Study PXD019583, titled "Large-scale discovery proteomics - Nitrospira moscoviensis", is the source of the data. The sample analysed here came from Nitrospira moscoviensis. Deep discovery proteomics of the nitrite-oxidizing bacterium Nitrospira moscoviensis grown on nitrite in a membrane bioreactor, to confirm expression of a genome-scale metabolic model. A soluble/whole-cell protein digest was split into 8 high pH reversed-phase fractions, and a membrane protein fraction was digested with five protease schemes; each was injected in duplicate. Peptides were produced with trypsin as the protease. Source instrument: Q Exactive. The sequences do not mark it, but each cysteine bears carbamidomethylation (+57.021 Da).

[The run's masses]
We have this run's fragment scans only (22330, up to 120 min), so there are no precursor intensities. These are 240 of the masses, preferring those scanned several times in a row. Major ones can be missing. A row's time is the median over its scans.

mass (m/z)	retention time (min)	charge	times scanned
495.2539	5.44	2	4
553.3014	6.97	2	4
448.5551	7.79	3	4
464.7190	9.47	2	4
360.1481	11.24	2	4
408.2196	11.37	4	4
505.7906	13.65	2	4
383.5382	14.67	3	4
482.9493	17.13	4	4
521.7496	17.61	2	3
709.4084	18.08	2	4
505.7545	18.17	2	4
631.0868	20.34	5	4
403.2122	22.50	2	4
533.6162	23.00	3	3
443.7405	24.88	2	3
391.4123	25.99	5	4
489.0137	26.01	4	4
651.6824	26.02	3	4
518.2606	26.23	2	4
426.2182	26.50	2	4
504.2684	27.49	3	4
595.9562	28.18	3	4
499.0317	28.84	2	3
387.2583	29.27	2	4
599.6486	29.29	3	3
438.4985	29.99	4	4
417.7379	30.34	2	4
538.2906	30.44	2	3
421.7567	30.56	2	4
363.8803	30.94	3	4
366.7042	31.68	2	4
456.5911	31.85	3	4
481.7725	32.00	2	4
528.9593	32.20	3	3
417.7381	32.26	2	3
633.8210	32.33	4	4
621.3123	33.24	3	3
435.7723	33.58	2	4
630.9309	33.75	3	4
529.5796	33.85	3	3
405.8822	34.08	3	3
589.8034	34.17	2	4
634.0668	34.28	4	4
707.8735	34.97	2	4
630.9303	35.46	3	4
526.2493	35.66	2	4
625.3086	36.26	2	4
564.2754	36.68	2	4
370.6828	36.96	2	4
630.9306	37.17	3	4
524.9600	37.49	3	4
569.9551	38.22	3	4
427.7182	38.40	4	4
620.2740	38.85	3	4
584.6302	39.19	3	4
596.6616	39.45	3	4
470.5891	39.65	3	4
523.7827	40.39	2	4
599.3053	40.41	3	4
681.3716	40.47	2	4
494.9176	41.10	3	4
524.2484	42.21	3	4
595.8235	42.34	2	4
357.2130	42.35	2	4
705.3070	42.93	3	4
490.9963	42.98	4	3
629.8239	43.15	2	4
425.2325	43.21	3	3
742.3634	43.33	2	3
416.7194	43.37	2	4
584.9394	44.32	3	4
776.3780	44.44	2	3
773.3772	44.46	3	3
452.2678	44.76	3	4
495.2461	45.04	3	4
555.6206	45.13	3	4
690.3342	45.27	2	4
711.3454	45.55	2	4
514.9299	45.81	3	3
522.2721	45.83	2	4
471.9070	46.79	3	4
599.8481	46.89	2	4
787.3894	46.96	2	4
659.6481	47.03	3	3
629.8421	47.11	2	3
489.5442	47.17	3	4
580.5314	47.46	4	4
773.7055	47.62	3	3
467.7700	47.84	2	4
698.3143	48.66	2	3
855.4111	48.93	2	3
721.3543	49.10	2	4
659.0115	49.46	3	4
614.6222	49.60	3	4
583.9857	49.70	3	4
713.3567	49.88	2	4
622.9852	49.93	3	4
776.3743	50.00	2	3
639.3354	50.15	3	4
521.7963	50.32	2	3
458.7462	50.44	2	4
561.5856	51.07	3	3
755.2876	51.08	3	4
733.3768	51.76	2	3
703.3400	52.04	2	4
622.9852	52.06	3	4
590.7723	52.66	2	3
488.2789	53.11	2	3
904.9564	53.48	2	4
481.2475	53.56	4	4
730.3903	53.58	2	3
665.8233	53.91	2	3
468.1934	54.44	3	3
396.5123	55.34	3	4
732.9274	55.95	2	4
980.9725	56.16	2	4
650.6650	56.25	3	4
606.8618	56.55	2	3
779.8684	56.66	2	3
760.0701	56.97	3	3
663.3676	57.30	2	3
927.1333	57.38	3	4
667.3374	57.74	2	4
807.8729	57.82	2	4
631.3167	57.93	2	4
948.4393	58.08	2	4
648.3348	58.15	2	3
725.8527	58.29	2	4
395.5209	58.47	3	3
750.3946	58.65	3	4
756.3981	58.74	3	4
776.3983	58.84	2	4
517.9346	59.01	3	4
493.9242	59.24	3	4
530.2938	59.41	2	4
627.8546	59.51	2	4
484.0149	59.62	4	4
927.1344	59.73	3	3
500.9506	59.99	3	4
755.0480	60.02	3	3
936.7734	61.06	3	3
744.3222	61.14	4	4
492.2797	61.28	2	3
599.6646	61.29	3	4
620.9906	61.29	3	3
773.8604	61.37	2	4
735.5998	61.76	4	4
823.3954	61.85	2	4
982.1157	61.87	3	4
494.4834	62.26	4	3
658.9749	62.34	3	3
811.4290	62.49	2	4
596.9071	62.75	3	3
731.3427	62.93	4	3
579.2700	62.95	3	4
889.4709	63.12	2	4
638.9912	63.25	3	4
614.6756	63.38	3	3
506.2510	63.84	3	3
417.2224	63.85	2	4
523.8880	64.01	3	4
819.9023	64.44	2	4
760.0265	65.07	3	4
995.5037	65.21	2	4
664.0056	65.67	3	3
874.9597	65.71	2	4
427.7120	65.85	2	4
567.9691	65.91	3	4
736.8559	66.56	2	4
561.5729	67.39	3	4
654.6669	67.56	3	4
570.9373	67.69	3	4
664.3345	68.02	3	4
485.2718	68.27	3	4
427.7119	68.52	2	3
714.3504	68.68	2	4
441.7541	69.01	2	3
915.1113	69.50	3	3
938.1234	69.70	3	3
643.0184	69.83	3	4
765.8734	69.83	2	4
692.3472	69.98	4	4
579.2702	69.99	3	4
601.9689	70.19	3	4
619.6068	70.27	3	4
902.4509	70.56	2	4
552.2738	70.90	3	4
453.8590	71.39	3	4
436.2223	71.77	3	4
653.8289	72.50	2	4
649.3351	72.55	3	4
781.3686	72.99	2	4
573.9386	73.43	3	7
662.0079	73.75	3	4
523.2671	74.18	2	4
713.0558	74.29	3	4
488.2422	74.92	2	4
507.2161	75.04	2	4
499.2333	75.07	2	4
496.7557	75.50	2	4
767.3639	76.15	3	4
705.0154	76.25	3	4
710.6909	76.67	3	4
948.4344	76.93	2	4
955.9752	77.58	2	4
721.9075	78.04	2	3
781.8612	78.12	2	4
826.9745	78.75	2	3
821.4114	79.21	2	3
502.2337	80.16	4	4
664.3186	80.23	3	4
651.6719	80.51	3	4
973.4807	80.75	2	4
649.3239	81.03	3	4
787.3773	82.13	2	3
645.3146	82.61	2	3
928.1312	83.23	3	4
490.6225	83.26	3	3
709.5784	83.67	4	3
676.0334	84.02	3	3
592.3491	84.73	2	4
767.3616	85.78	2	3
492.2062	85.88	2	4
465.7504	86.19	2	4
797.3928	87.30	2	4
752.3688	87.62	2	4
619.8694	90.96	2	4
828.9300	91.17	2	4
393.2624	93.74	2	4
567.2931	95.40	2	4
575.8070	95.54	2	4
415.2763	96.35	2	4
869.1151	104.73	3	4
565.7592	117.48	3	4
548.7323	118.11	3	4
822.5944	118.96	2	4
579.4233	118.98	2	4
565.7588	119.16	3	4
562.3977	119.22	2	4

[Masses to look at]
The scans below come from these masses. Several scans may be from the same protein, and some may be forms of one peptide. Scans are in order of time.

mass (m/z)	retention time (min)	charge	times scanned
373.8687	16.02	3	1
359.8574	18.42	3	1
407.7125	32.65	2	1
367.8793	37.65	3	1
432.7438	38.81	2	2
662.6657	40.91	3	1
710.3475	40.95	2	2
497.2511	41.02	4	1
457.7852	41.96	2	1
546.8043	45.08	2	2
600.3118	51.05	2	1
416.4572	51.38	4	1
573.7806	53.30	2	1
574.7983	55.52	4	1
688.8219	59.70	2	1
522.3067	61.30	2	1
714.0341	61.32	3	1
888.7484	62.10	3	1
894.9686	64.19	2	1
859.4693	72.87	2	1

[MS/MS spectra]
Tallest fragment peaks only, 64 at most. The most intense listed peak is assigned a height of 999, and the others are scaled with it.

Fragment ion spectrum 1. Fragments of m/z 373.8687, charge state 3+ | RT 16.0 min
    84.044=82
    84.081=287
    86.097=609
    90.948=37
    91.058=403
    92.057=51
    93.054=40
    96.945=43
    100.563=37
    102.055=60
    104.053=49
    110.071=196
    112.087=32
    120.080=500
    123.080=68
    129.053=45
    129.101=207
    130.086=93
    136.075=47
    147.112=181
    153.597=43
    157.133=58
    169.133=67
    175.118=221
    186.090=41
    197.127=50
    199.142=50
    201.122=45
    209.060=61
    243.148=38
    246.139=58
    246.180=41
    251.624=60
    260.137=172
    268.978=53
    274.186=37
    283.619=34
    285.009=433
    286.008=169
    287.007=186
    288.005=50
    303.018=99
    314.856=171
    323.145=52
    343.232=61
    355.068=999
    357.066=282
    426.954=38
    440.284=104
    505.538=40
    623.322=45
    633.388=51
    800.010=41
Fragment assignments: y1 147.11 | y2 246.18 | y3 343.23 | y4 440.28 | b3 323.15 | y1-H2O 129.10 | y1-NH3 130.09 | b5-NH3 2+ 283.62 | immonium Q-NH3 84.04 | immonium K-NH3 84.08 | immonium L/I 86.10 | immonium M 104.05 | immonium H 110.07
Candidates:
- GQHLM(ox)PPPVK [secure]
From: Methionyl-tRNA formyltransferase (fmt, A0A0K2G7B3)

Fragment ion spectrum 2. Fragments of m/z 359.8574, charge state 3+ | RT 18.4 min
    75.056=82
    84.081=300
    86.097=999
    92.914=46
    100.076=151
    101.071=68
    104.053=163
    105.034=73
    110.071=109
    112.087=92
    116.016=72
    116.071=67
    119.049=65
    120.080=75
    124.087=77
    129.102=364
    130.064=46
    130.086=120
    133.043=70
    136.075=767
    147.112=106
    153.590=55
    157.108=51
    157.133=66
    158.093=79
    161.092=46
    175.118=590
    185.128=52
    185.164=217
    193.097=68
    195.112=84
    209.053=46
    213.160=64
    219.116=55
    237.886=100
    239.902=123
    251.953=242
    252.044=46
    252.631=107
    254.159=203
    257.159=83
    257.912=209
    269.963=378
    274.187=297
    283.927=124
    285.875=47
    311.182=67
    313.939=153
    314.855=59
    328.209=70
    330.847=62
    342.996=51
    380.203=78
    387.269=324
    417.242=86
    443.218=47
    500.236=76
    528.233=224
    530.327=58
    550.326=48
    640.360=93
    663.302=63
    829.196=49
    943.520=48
Fragment assignments: y1 175.12 | y2 274.19 | y3 387.27 | y4 550.33 | b2 254.16 | b3 311.18 | b5 528.23 | y1-H2O 157.11 | y1-NH3 158.09 | y2-NH3 257.16 | b8-H2O 2+ 443.22 | a5 500.24 | internal-IV-CO 185.16 | internal-IV 213.16 | immonium L/I 86.10 | immonium R-NH3 112.09 | immonium C(cam) 133.04 | immonium Y 136.08
Candidates:
- RPGCGYIVR [secure]
From: Ribonuclease G (rng, A0A0K2G8M1)

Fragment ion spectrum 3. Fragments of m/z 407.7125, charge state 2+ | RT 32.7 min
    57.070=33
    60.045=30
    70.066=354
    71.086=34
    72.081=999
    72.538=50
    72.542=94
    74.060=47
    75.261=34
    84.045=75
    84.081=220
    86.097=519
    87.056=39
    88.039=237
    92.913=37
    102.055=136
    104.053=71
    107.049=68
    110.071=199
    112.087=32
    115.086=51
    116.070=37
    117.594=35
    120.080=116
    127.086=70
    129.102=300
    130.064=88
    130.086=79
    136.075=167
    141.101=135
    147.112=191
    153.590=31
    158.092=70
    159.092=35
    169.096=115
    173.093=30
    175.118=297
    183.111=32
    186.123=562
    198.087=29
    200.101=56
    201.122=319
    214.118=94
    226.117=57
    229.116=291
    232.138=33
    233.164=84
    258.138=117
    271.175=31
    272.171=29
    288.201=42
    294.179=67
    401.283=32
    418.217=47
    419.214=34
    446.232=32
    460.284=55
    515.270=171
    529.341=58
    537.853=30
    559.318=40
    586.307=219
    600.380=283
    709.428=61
Fragment assignments: y1 175.12 | y2 232.14 | y3 418.22 | y4 515.27 | y4 2+ 258.14 | y5 586.31 | b2 229.12 | y1-NH3 158.09 | a2 201.12 | immonium P 70.07 | immonium V 72.08 | immonium E-H2O 84.05 | immonium E 102.06 | immonium R-NH3 112.09 | immonium W 159.09
Candidates:
- VEAPWGR [secure]
From: Purine catabolism protein PucG (pucG, A0A0K2G960)

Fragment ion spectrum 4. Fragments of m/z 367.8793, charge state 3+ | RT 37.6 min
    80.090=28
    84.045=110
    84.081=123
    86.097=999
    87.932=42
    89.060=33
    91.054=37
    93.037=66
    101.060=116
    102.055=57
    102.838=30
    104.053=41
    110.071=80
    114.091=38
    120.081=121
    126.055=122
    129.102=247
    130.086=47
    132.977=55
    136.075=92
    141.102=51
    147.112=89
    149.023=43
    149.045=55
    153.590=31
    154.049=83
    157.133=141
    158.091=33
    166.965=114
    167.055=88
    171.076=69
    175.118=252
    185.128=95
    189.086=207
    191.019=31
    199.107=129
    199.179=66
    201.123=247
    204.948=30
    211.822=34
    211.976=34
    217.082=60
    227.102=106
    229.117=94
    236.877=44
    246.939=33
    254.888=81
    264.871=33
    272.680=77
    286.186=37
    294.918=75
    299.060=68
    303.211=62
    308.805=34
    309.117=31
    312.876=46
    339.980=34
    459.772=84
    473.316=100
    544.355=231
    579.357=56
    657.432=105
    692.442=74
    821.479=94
Fragment assignments: y1 175.12 | y2 303.21 | y4 473.32 | y5 544.36 | y5 2+ 272.68 | y6 657.43 | b2 217.08 | y1-NH3 158.09 | y2-NH3 286.19 | a2 189.09 | immonium E-H2O 84.05 | immonium K-NH3 84.08 | immonium L/I 86.10 | immonium E 102.06
Candidates:
- SEDLLAAVKR [secure]
From: Protein PilH (pilH, A0A0K2GBL7)

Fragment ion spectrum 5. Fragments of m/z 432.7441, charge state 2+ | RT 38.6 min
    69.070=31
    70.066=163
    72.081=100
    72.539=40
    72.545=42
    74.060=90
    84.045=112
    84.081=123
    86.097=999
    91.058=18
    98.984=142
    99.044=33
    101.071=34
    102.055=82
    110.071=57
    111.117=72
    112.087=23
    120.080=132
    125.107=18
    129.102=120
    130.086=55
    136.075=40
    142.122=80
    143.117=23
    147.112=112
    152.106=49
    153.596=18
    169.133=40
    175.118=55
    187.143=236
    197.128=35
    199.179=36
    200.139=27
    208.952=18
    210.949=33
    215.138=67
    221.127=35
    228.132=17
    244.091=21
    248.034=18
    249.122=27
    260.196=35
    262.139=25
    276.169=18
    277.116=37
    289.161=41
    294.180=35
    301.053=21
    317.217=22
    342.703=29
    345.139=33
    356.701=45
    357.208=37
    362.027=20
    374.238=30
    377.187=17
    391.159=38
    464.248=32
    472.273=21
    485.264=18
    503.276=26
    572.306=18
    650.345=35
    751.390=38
Fragment assignments: y1 147.11 | y2 260.20 | y3 374.24 | y4 503.28 | y5 650.35 | y6 751.39 | b2 215.14 | y1-H2O 129.10 | y1-NH3 130.09 | y3-NH3 357.21 | y4-H2O 485.26 | b2-H2O 197.13 | a2 187.14 | internal-NI-CO 200.14 | internal-TF-CO 221.13 | internal-NI 228.13 | internal-EN 244.09 | internal-TF 249.12 | internal-FE 277.12 | internal-FEN 391.16 | immonium T 74.06 | immonium E-H2O 84.05 | immonium K-NH3 84.08 | immonium L/I 86.10 | immonium E 102.06 | immonium F 120.08
Candidates:
- LTFENIK [secure]
From: Type III restriction protein res subunit (NITMOv2_1883, A0A0K2GBH7)

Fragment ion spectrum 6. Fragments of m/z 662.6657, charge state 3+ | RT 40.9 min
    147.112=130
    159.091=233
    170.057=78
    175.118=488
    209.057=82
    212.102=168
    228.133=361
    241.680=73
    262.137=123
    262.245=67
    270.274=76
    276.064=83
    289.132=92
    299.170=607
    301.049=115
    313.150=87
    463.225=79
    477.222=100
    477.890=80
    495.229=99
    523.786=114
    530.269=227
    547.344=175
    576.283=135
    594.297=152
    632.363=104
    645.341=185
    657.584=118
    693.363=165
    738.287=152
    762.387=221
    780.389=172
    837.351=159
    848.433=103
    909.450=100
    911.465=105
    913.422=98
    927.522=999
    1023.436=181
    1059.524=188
Fragment assignments: y1 147.11 | y2 262.14 | y5 632.36 | y7 848.43 | y9 1059.52 | y9 2+ 530.27 | b5 495.23 | b6 594.30 | b7 693.36 | b8 780.39 | b5-H2O 477.22 | b6-H2O 576.28 | b8-H2O 762.39 | b9-H2O 909.45 | internal-PNT 313.15
Candidates:
- AANHTVVSFPNTDKLEDK [secure]
From: Protein PilH (pilH, A0A0K2GBL7)

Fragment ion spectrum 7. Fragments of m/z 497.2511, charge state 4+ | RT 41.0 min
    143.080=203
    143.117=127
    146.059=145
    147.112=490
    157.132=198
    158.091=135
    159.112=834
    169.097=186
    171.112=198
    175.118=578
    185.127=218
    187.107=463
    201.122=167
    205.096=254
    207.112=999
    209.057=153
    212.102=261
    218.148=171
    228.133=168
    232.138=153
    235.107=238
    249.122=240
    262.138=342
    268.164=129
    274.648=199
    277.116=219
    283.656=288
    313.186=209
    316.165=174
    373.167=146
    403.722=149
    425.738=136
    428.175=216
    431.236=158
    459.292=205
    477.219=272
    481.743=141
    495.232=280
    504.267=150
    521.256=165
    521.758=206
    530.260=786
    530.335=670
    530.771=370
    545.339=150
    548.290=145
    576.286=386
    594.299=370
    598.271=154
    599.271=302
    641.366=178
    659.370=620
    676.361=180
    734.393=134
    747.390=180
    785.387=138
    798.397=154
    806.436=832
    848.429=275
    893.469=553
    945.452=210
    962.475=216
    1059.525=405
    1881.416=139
Same neutral mass as scan 6, in a different charge state and at about the same time. The peaks in common include that scan's b5, b6, y1, y2, y7, y9 and y9 2+.
Fragment assignments: y1 147.11 | y2 262.14 | y4 504.27 | y6 747.39 | y7 848.43 | y8 962.48 | y8 2+ 481.74 | y9 1059.53 | y9 2+ 530.26 | b2 143.08 | b5 495.23 | b6 594.30 | b15 2+ 798.40 | y3-H2O 373.17 | y8-NH3 945.45 | y9-H2O 2+ 521.26 | y9-NH3 2+ 521.76 | b5-H2O 477.22 | b6-H2O 576.29 | internal-PNTD 428.18
Candidates:
- AANHTVVSFPNTDKLEDK [secure]
From: Protein PilH (pilH, A0A0K2GBL7)
Likely interfering peptide: VSFEALQAK [z=2] - b2 187.11 | y2 218.15 | y4 459.29 | y6 659.37 | y7 806.44 | y8 893.47

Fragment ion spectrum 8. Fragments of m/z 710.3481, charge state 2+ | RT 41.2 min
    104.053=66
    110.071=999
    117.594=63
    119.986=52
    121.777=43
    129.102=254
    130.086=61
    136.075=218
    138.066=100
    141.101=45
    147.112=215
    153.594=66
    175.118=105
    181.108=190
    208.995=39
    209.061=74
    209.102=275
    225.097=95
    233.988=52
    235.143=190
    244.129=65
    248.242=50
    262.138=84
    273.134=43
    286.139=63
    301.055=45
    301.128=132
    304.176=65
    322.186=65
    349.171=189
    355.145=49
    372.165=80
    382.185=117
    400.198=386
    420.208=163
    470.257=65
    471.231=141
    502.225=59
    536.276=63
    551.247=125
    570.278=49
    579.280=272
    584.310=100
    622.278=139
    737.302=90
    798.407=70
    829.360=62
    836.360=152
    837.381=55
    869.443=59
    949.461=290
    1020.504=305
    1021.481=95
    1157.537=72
Fragment assignments: y1 147.11 | y2 262.14 | y3 349.17 | y4 420.21 | y5 551.25 | y6 622.28 | y7 737.30 | y8 836.36 | y9 949.46 | y10 1020.50 | y11 1157.54 | y11 2+ 579.28 | b3 400.20 | b4 471.23 | b5 584.31 | b7 798.41 | b8 869.44 | b10 2+ 536.28 | y1-H2O 129.10 | y1-NH3 130.09 | y2-H2O 244.13 | y11-H2O 2+ 570.28 | b3-H2O 382.19 | a2 235.14 | internal-HA-CO 181.11 | internal-HA 209.10 | internal-YH-CO 273.13 | internal-VDA 286.14 | internal-YH 301.13 | internal-HAL 322.19 | internal-YHA 372.17 | immonium M 104.05 | immonium H 110.07 | immonium Y 136.08
Candidates:
- VYHALVDAMASDK [secure]
From: Ribonuclease G (rng, A0A0K2G8M1)

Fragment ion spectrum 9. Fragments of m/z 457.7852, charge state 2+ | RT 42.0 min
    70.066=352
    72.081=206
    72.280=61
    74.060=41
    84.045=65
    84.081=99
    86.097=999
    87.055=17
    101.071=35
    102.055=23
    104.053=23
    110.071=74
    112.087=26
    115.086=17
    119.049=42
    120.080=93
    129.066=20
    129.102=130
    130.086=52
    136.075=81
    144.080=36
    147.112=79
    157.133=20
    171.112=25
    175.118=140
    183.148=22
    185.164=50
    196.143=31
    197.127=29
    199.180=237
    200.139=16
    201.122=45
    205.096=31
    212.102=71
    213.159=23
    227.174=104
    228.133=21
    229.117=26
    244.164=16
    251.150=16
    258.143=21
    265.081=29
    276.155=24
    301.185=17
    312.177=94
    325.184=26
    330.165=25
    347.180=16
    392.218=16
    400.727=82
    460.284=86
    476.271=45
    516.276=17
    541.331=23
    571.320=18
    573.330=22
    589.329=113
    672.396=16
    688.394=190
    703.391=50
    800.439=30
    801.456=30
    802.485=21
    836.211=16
Fragment assignments: y1 175.12 | y4 460.28 | y5 589.33 | y6 688.39 | b2 227.17 | y5-H2O 571.32 | a2 199.18 | internal-LV-CO 185.16 | internal-VE-CO 201.12 | internal-LV 213.16 | internal-VE 229.12 | internal-VET 330.17 | immonium V 72.08 | immonium T 74.06 | immonium E-H2O 84.05 | immonium L/I 86.10 | immonium E 102.06 | immonium R-NH3 112.09
Candidates:
- LLVETIAR [secure]
From: Methionyl-tRNA formyltransferase (fmt, A0A0K2G7B3)

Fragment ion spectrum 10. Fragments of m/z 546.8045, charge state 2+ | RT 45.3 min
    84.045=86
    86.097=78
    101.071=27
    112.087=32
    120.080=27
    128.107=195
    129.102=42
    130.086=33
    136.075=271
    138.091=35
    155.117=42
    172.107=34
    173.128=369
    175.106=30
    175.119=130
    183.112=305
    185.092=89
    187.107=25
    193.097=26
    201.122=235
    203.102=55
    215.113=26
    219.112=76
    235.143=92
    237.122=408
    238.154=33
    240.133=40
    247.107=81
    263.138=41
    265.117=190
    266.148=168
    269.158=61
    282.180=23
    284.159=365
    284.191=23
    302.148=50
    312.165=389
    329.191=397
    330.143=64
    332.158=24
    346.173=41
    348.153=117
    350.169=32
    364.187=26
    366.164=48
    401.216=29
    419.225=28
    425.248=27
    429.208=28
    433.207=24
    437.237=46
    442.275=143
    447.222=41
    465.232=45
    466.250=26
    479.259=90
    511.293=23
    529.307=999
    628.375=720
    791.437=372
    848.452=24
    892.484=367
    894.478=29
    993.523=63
Fragment assignments: y1 175.12 | y3 329.19 | y4 442.28 | y5 529.31 | y6 628.38 | y7 791.44 | y8 892.48 | y9 993.52 | b2 201.12 | b4 465.23 | y2-NH3 215.11 | y3-NH3 312.17 | y4-NH3 425.25 | y5-H2O 511.29 | b2-H2O 183.11 | b3-H2O 284.16 | b4-H2O 447.22 | a2 173.13 | a4 437.24 | internal-TT-CO 175.11 | internal-TT-H2O 185.09 | internal-VS 187.11 | internal-TT 203.10 | internal-YV-CO 235.14 | internal-TY-CO 237.12 | internal-TY-H2O 247.11 | internal-YV 263.14 | internal-TY 265.12 | internal-YVS-H2O 332.16 | internal-TYV-H2O 346.17 | internal-TTY-H2O 348.15 | internal-YVS 350.17 | internal-TYV 364.19 | internal-TTY 366.16 | immonium L/I 86.10 | immonium R-NH3 112.09 | immonium Y 136.08
Candidates:
- VTTYVSLPGR [secure]
From: Ribonuclease G (rng, A0A0K2G8M1)

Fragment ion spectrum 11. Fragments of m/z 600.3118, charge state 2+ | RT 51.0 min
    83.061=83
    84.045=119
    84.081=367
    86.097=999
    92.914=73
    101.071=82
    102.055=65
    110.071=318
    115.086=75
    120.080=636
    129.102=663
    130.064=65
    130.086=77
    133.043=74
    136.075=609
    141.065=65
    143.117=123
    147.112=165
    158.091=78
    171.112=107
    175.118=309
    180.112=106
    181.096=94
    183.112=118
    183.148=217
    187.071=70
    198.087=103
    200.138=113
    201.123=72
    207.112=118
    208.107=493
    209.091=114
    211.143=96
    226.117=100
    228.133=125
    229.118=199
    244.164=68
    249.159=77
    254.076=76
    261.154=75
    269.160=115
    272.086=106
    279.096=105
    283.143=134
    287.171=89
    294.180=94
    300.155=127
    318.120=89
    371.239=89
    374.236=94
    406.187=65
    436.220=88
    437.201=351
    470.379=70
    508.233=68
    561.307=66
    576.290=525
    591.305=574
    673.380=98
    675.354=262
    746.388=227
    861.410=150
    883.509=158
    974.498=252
Fragment assignments: y1 175.12 | y5 576.29 | y6 675.35 | y7 746.39 | y8 861.41 | y9 974.50 | b2 226.12 | y1-NH3 158.09 | y2-NH3 318.12 | b2-H2O 208.11 | b2-NH3 209.09 | b4-H2O 436.22 | b4-NH3 437.20 | b5-NH3 508.23 | a1 101.07 | precursor-H2O 2+ 591.31 | internal-AV-CO 143.12 | internal-AV 171.11 | internal-PL-CO 183.15 | internal-DA 187.07 | internal-LD-CO 201.12 | internal-PL 211.14 | internal-AVG 228.13 | internal-LD 229.12 | internal-LDA 300.16 | immonium Q-NH3 84.05 | immonium L/I 86.10 | immonium C(cam) 133.04
Candidates:
- QPLDAVGALCR [secure]
From: Purine catabolism protein PucG (pucG, A0A0K2G960)

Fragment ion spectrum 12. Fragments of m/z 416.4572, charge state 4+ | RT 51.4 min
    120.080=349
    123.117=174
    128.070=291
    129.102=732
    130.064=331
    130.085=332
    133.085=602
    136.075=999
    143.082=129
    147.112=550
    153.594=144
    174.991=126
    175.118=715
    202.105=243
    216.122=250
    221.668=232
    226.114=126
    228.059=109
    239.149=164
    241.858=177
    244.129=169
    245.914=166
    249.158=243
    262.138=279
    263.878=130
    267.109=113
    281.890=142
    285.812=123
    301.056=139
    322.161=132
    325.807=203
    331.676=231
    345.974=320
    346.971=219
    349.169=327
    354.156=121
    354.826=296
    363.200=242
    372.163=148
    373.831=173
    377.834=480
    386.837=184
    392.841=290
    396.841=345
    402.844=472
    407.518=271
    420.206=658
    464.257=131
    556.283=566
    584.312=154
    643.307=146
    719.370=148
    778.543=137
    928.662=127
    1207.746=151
Relative to scan 8, this peptide measures about 243.12 Da heavier. Shared peaks include scan 8's y1, y2, y3 and y4.
Fragment assignments: y1 147.11 | y2 262.14 | y3 349.17 | y4 420.21 | b2 244.13 | b5 2+ 322.16 | y1-H2O 129.10 | y1-NH3 130.09 | b2-H2O 226.11 | internal-YHA 372.16 | immonium Y 136.08
Candidates:
- DKVYHALVDAMASDK [probable]
From: Ribonuclease G (rng, A0A0K2G8M1)

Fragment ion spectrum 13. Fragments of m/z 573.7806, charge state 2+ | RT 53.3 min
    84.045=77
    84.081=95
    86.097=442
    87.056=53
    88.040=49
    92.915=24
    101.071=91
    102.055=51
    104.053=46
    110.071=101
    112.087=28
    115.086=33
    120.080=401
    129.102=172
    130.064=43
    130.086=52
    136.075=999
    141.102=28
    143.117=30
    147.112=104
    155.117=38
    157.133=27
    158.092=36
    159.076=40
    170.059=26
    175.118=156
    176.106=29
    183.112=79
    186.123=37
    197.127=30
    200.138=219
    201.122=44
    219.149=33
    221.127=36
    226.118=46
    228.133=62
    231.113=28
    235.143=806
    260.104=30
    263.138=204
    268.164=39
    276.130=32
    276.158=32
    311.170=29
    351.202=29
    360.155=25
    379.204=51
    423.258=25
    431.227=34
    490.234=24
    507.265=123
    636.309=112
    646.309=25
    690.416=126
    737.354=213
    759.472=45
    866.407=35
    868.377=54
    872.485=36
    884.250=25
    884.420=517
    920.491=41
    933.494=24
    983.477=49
Fragment assignments: y1 175.12 | y3 379.20 | y4 507.27 | y5 636.31 | y6 737.35 | y7 884.42 | b2 263.14 | y1-NH3 158.09 | y4-NH3 490.23 | y7-H2O 866.41 | a2 235.14 | immonium E-H2O 84.05 | immonium Q 101.07 | immonium E 102.06 | immonium R-NH3 112.09 | immonium F 120.08 | immonium Y 136.08
Candidates:
- YVFTEQGFR [secure]
From: Protein SirB1 N-terminal domain-containing protein (NITMOv2_0469, A0A0K2G7K7)

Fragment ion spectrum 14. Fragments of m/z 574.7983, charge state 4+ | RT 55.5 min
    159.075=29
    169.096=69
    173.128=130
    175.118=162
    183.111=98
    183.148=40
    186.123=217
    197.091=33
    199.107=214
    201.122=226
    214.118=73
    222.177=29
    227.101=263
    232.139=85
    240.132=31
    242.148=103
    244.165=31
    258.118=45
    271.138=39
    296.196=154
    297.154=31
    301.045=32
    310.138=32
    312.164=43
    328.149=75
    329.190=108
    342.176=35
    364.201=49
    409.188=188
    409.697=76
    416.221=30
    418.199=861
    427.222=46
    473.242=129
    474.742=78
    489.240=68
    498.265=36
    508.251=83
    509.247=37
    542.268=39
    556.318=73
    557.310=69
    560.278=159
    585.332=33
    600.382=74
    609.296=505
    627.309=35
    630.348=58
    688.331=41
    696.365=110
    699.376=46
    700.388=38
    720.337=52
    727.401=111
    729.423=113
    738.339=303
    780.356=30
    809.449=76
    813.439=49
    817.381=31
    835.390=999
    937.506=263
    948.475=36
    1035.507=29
Fragment assignments: y1 175.12 | y2 232.14 | y4 418.20 | y5 489.24 | y7 699.38 | b5 585.33 | b7 813.44
Candidates:
- RIVESLDPDKYPPSPLAGEGR [outside chance]
From: Type III restriction protein res subunit (NITMOv2_1883, A0A0K2GBH7), if the peptide is right

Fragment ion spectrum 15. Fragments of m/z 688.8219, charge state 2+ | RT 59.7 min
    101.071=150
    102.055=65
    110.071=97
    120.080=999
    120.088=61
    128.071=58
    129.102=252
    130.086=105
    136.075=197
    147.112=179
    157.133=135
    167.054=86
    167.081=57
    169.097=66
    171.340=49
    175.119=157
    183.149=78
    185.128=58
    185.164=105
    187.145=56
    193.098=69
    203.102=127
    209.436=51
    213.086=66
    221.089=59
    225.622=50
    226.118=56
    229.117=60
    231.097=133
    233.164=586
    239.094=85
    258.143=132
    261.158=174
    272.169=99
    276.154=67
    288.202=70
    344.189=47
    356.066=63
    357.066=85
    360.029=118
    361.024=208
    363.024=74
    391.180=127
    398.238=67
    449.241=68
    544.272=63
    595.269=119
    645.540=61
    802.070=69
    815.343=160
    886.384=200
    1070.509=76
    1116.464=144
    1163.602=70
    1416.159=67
Fragment assignments: y1 147.11 | y2 276.15 | y3 391.18 | y5 595.27 | y7 815.34 | y8 886.38 | y10 1116.46 | b2 261.16 | y1-H2O 129.10 | y1-NH3 130.09 | y2-H2O 258.14 | b5-H2O 544.27 | a2 233.16 | internal-GY-CO 193.10 | internal-TE-CO 203.10 | internal-TE-H2O 213.09 | internal-GY 221.09 | internal-TE 231.10 | immonium E 102.06 | immonium F 120.08 | immonium Y 136.08
Candidates:
- FLTEAGYGFDEK [secure]
From: Protein SirB1 N-terminal domain-containing protein (NITMOv2_0469, A0A0K2G7K7)

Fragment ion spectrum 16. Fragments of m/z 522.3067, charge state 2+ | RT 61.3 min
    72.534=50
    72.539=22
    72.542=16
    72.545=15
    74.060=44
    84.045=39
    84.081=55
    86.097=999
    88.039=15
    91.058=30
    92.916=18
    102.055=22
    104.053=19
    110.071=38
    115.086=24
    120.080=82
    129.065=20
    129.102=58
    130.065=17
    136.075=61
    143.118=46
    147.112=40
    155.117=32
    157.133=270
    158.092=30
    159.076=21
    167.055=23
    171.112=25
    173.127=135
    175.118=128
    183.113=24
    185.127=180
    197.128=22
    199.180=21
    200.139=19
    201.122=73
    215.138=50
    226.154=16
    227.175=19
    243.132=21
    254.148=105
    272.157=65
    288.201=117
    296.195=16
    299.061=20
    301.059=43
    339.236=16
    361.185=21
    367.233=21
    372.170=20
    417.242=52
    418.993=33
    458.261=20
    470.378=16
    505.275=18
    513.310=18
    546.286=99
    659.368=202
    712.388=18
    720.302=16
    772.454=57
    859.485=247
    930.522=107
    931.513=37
Fragment assignments: y1 175.12 | y2 288.20 | y3 417.24 | y4 546.29 | y5 659.37 | y6 772.45 | y7 859.49 | y8 930.52 | b2 185.13 | b3 272.16 | y1-NH3 158.09 | b3-H2O 254.15 | b4-H2O 367.23 | a2 157.13 | internal-AS 159.08 | internal-SI-CO 173.13 | internal-SI-H2O 183.11 | internal-IL-CO 199.18 | internal-SI 201.12 | internal-LE-CO 215.14 | internal-IL 227.18 | internal-LE 243.13 | immonium E-H2O 84.05 | immonium L/I 86.10 | immonium E 102.06
Candidates:
- IASILEEIR [secure]
From: Protein SirB1 N-terminal domain-containing protein (NITMOv2_0469, A0A0K2G7K7)

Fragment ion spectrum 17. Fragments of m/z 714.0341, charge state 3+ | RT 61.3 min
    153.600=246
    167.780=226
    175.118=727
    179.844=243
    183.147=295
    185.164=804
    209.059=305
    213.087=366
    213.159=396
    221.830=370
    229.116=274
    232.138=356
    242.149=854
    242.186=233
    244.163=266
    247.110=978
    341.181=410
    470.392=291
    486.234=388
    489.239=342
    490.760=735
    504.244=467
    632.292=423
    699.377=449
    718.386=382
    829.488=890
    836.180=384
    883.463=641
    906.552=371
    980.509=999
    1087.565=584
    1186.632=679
Fragment assignments: y1 175.12 | y2 232.14 | y5 489.24 | y7 699.38 | y9 883.46 | y10 980.51 | y10 2+ 490.76 | b2 213.16 | y7-H2O 2+ 341.18 | a2 185.16 | internal-LAG 242.15 | internal-PDKY 504.24
Candidates:
- IVESLDPDKYPPSPLAGEGR [probable]
From: Type III restriction protein res subunit (NITMOv2_1883, A0A0K2GBH7)

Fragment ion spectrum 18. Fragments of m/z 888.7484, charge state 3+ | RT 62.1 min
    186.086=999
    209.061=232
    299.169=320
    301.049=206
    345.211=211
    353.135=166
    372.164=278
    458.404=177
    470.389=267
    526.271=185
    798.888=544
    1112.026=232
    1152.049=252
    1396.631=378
Fragment assignments: y13 1396.63 | b2 186.09 | b3 299.17
Candidates:
- GQIITM(ox)TCPHIGNYGVTAEDVESR [uncertain]
From: Carbamoyl phosphate synthase small chain (carA, A0A0K2GGG2), if the peptide is right

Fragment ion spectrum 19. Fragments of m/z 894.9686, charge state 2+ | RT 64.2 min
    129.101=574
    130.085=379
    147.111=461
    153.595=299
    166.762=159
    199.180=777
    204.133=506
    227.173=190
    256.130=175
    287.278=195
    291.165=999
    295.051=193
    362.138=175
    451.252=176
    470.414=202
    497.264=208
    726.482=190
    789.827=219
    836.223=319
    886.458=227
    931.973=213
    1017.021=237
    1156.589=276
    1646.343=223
Fragment assignments: y1 147.11 | y2 204.13 | y3 291.17 | b2 227.17 | b10 1156.59 | y1-H2O 129.10 | y1-NH3 130.09 | a2 199.18 | precursor-NH3 2+ 886.46
Candidates:
- LLSDEDDRIVQTISGK [probable]
From: Protein SirB1 N-terminal domain-containing protein (NITMOv2_0469, A0A0K2G7K7)

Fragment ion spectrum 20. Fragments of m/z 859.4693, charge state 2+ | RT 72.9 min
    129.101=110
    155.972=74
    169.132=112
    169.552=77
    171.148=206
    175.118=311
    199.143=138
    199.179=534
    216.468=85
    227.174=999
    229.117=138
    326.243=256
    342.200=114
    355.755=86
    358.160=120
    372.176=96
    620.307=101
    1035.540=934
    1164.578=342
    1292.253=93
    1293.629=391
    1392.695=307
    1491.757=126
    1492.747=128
Fragment assignments: y1 175.12 | y9 1035.54 | y10 1164.58 | y11 1293.63 | y12 1392.70 | y13 1491.76 | b2 227.17 | b3 326.24 | y5-NH3 620.31 | a2 199.18 | internal-VV-CO 171.15 | internal-VV 199.14 | internal-VE 229.12 | internal-VEE 358.16
Candidates:
- ILVVEEPSTLYAVER [probable]
From: Recombination protein RecR (recR, A0A0K2G6P5)

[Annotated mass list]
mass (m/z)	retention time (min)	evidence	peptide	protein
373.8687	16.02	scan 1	GQHLM(ox)PPPVK	fmt
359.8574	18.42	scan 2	RPGCGYIVR	rng
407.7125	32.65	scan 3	VEAPWGR	pucG
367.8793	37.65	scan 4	SEDLLAAVKR	pilH
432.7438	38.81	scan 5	LTFENIK	Type III restriction protein res subunit (A0A0K2GBH7)
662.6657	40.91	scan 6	AANHTVVSFPNTDKLEDK	pilH
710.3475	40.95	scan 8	VYHALVDAMASDK	rng
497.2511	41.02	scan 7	AANHTVVSFPNTDKLEDK	pilH
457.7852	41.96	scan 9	LLVETIAR	fmt
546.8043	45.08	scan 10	VTTYVSLPGR	rng
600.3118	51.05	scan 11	QPLDAVGALCR	pucG
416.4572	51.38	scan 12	DKVYHALVDAMASDK	rng
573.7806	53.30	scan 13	YVFTEQGFR	Protein SirB1 N-terminal domain-containing protein (A0A0K2G7K7)
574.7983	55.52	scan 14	RIVESLDPDKYPPSPLAGEGR (only a guess)	Type III restriction protein res subunit (A0A0K2GBH7), if the peptide is right
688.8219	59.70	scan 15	FLTEAGYGFDEK	Protein SirB1 N-terminal domain-containing protein (A0A0K2G7K7)
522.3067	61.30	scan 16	IASILEEIR	Protein SirB1 N-terminal domain-containing protein (A0A0K2G7K7)
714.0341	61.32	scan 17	IVESLDPDKYPPSPLAGEGR	Type III restriction protein res subunit (A0A0K2GBH7)
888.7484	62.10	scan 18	GQIITM(ox)TCPHIGNYGVTAEDVESR (uncertain)	carA, if the peptide is right
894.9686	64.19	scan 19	LLSDEDDRIVQTISGK	Protein SirB1 N-terminal domain-containing protein (A0A0K2G7K7)
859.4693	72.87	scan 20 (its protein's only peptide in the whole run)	ILVVEEPSTLYAVER	recR (rests on one peptide)

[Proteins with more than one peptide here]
- Scans 1 and 9: 2 peptides of Methionyl-tRNA formyltransferase (fmt, A0A0K2G7B3). These scans cover residues 35-44 and 170-177 of its 308 residues.
- Scans 2, 8, 10 and 12: 4 peptides of Ribonuclease G (rng, A0A0K2G8M1). These scans cover residues 132-141, 176-184 and 371-385 of its 502 residues.
- Scans 3 and 11: 2 peptides of Purine catabolism protein PucG (pucG, A0A0K2G960). These scans cover residues 112-118 and 151-161 of its 398 residues.
- Scans 4, 6 and 7: 2 peptides of Protein PilH (pilH, A0A0K2GBL7). These scans cover residues 23-40 and 108-117 of its 120 residues.
- Scans 5 and 17: 2 peptides of Type III restriction protein res subunit (NITMOv2_1883, A0A0K2GBH7). These scans cover residues 676-695 and 785-791 of its 944 residues. Scan 14 may belong here too.
- Scans 13, 15, 16 and 19: 4 peptides of Protein SirB1 N-terminal domain-containing protein (NITMOv2_0469, A0A0K2G7K7). These scans cover residues 20-35, 61-69, 141-149 and 231-242 of its 292 residues.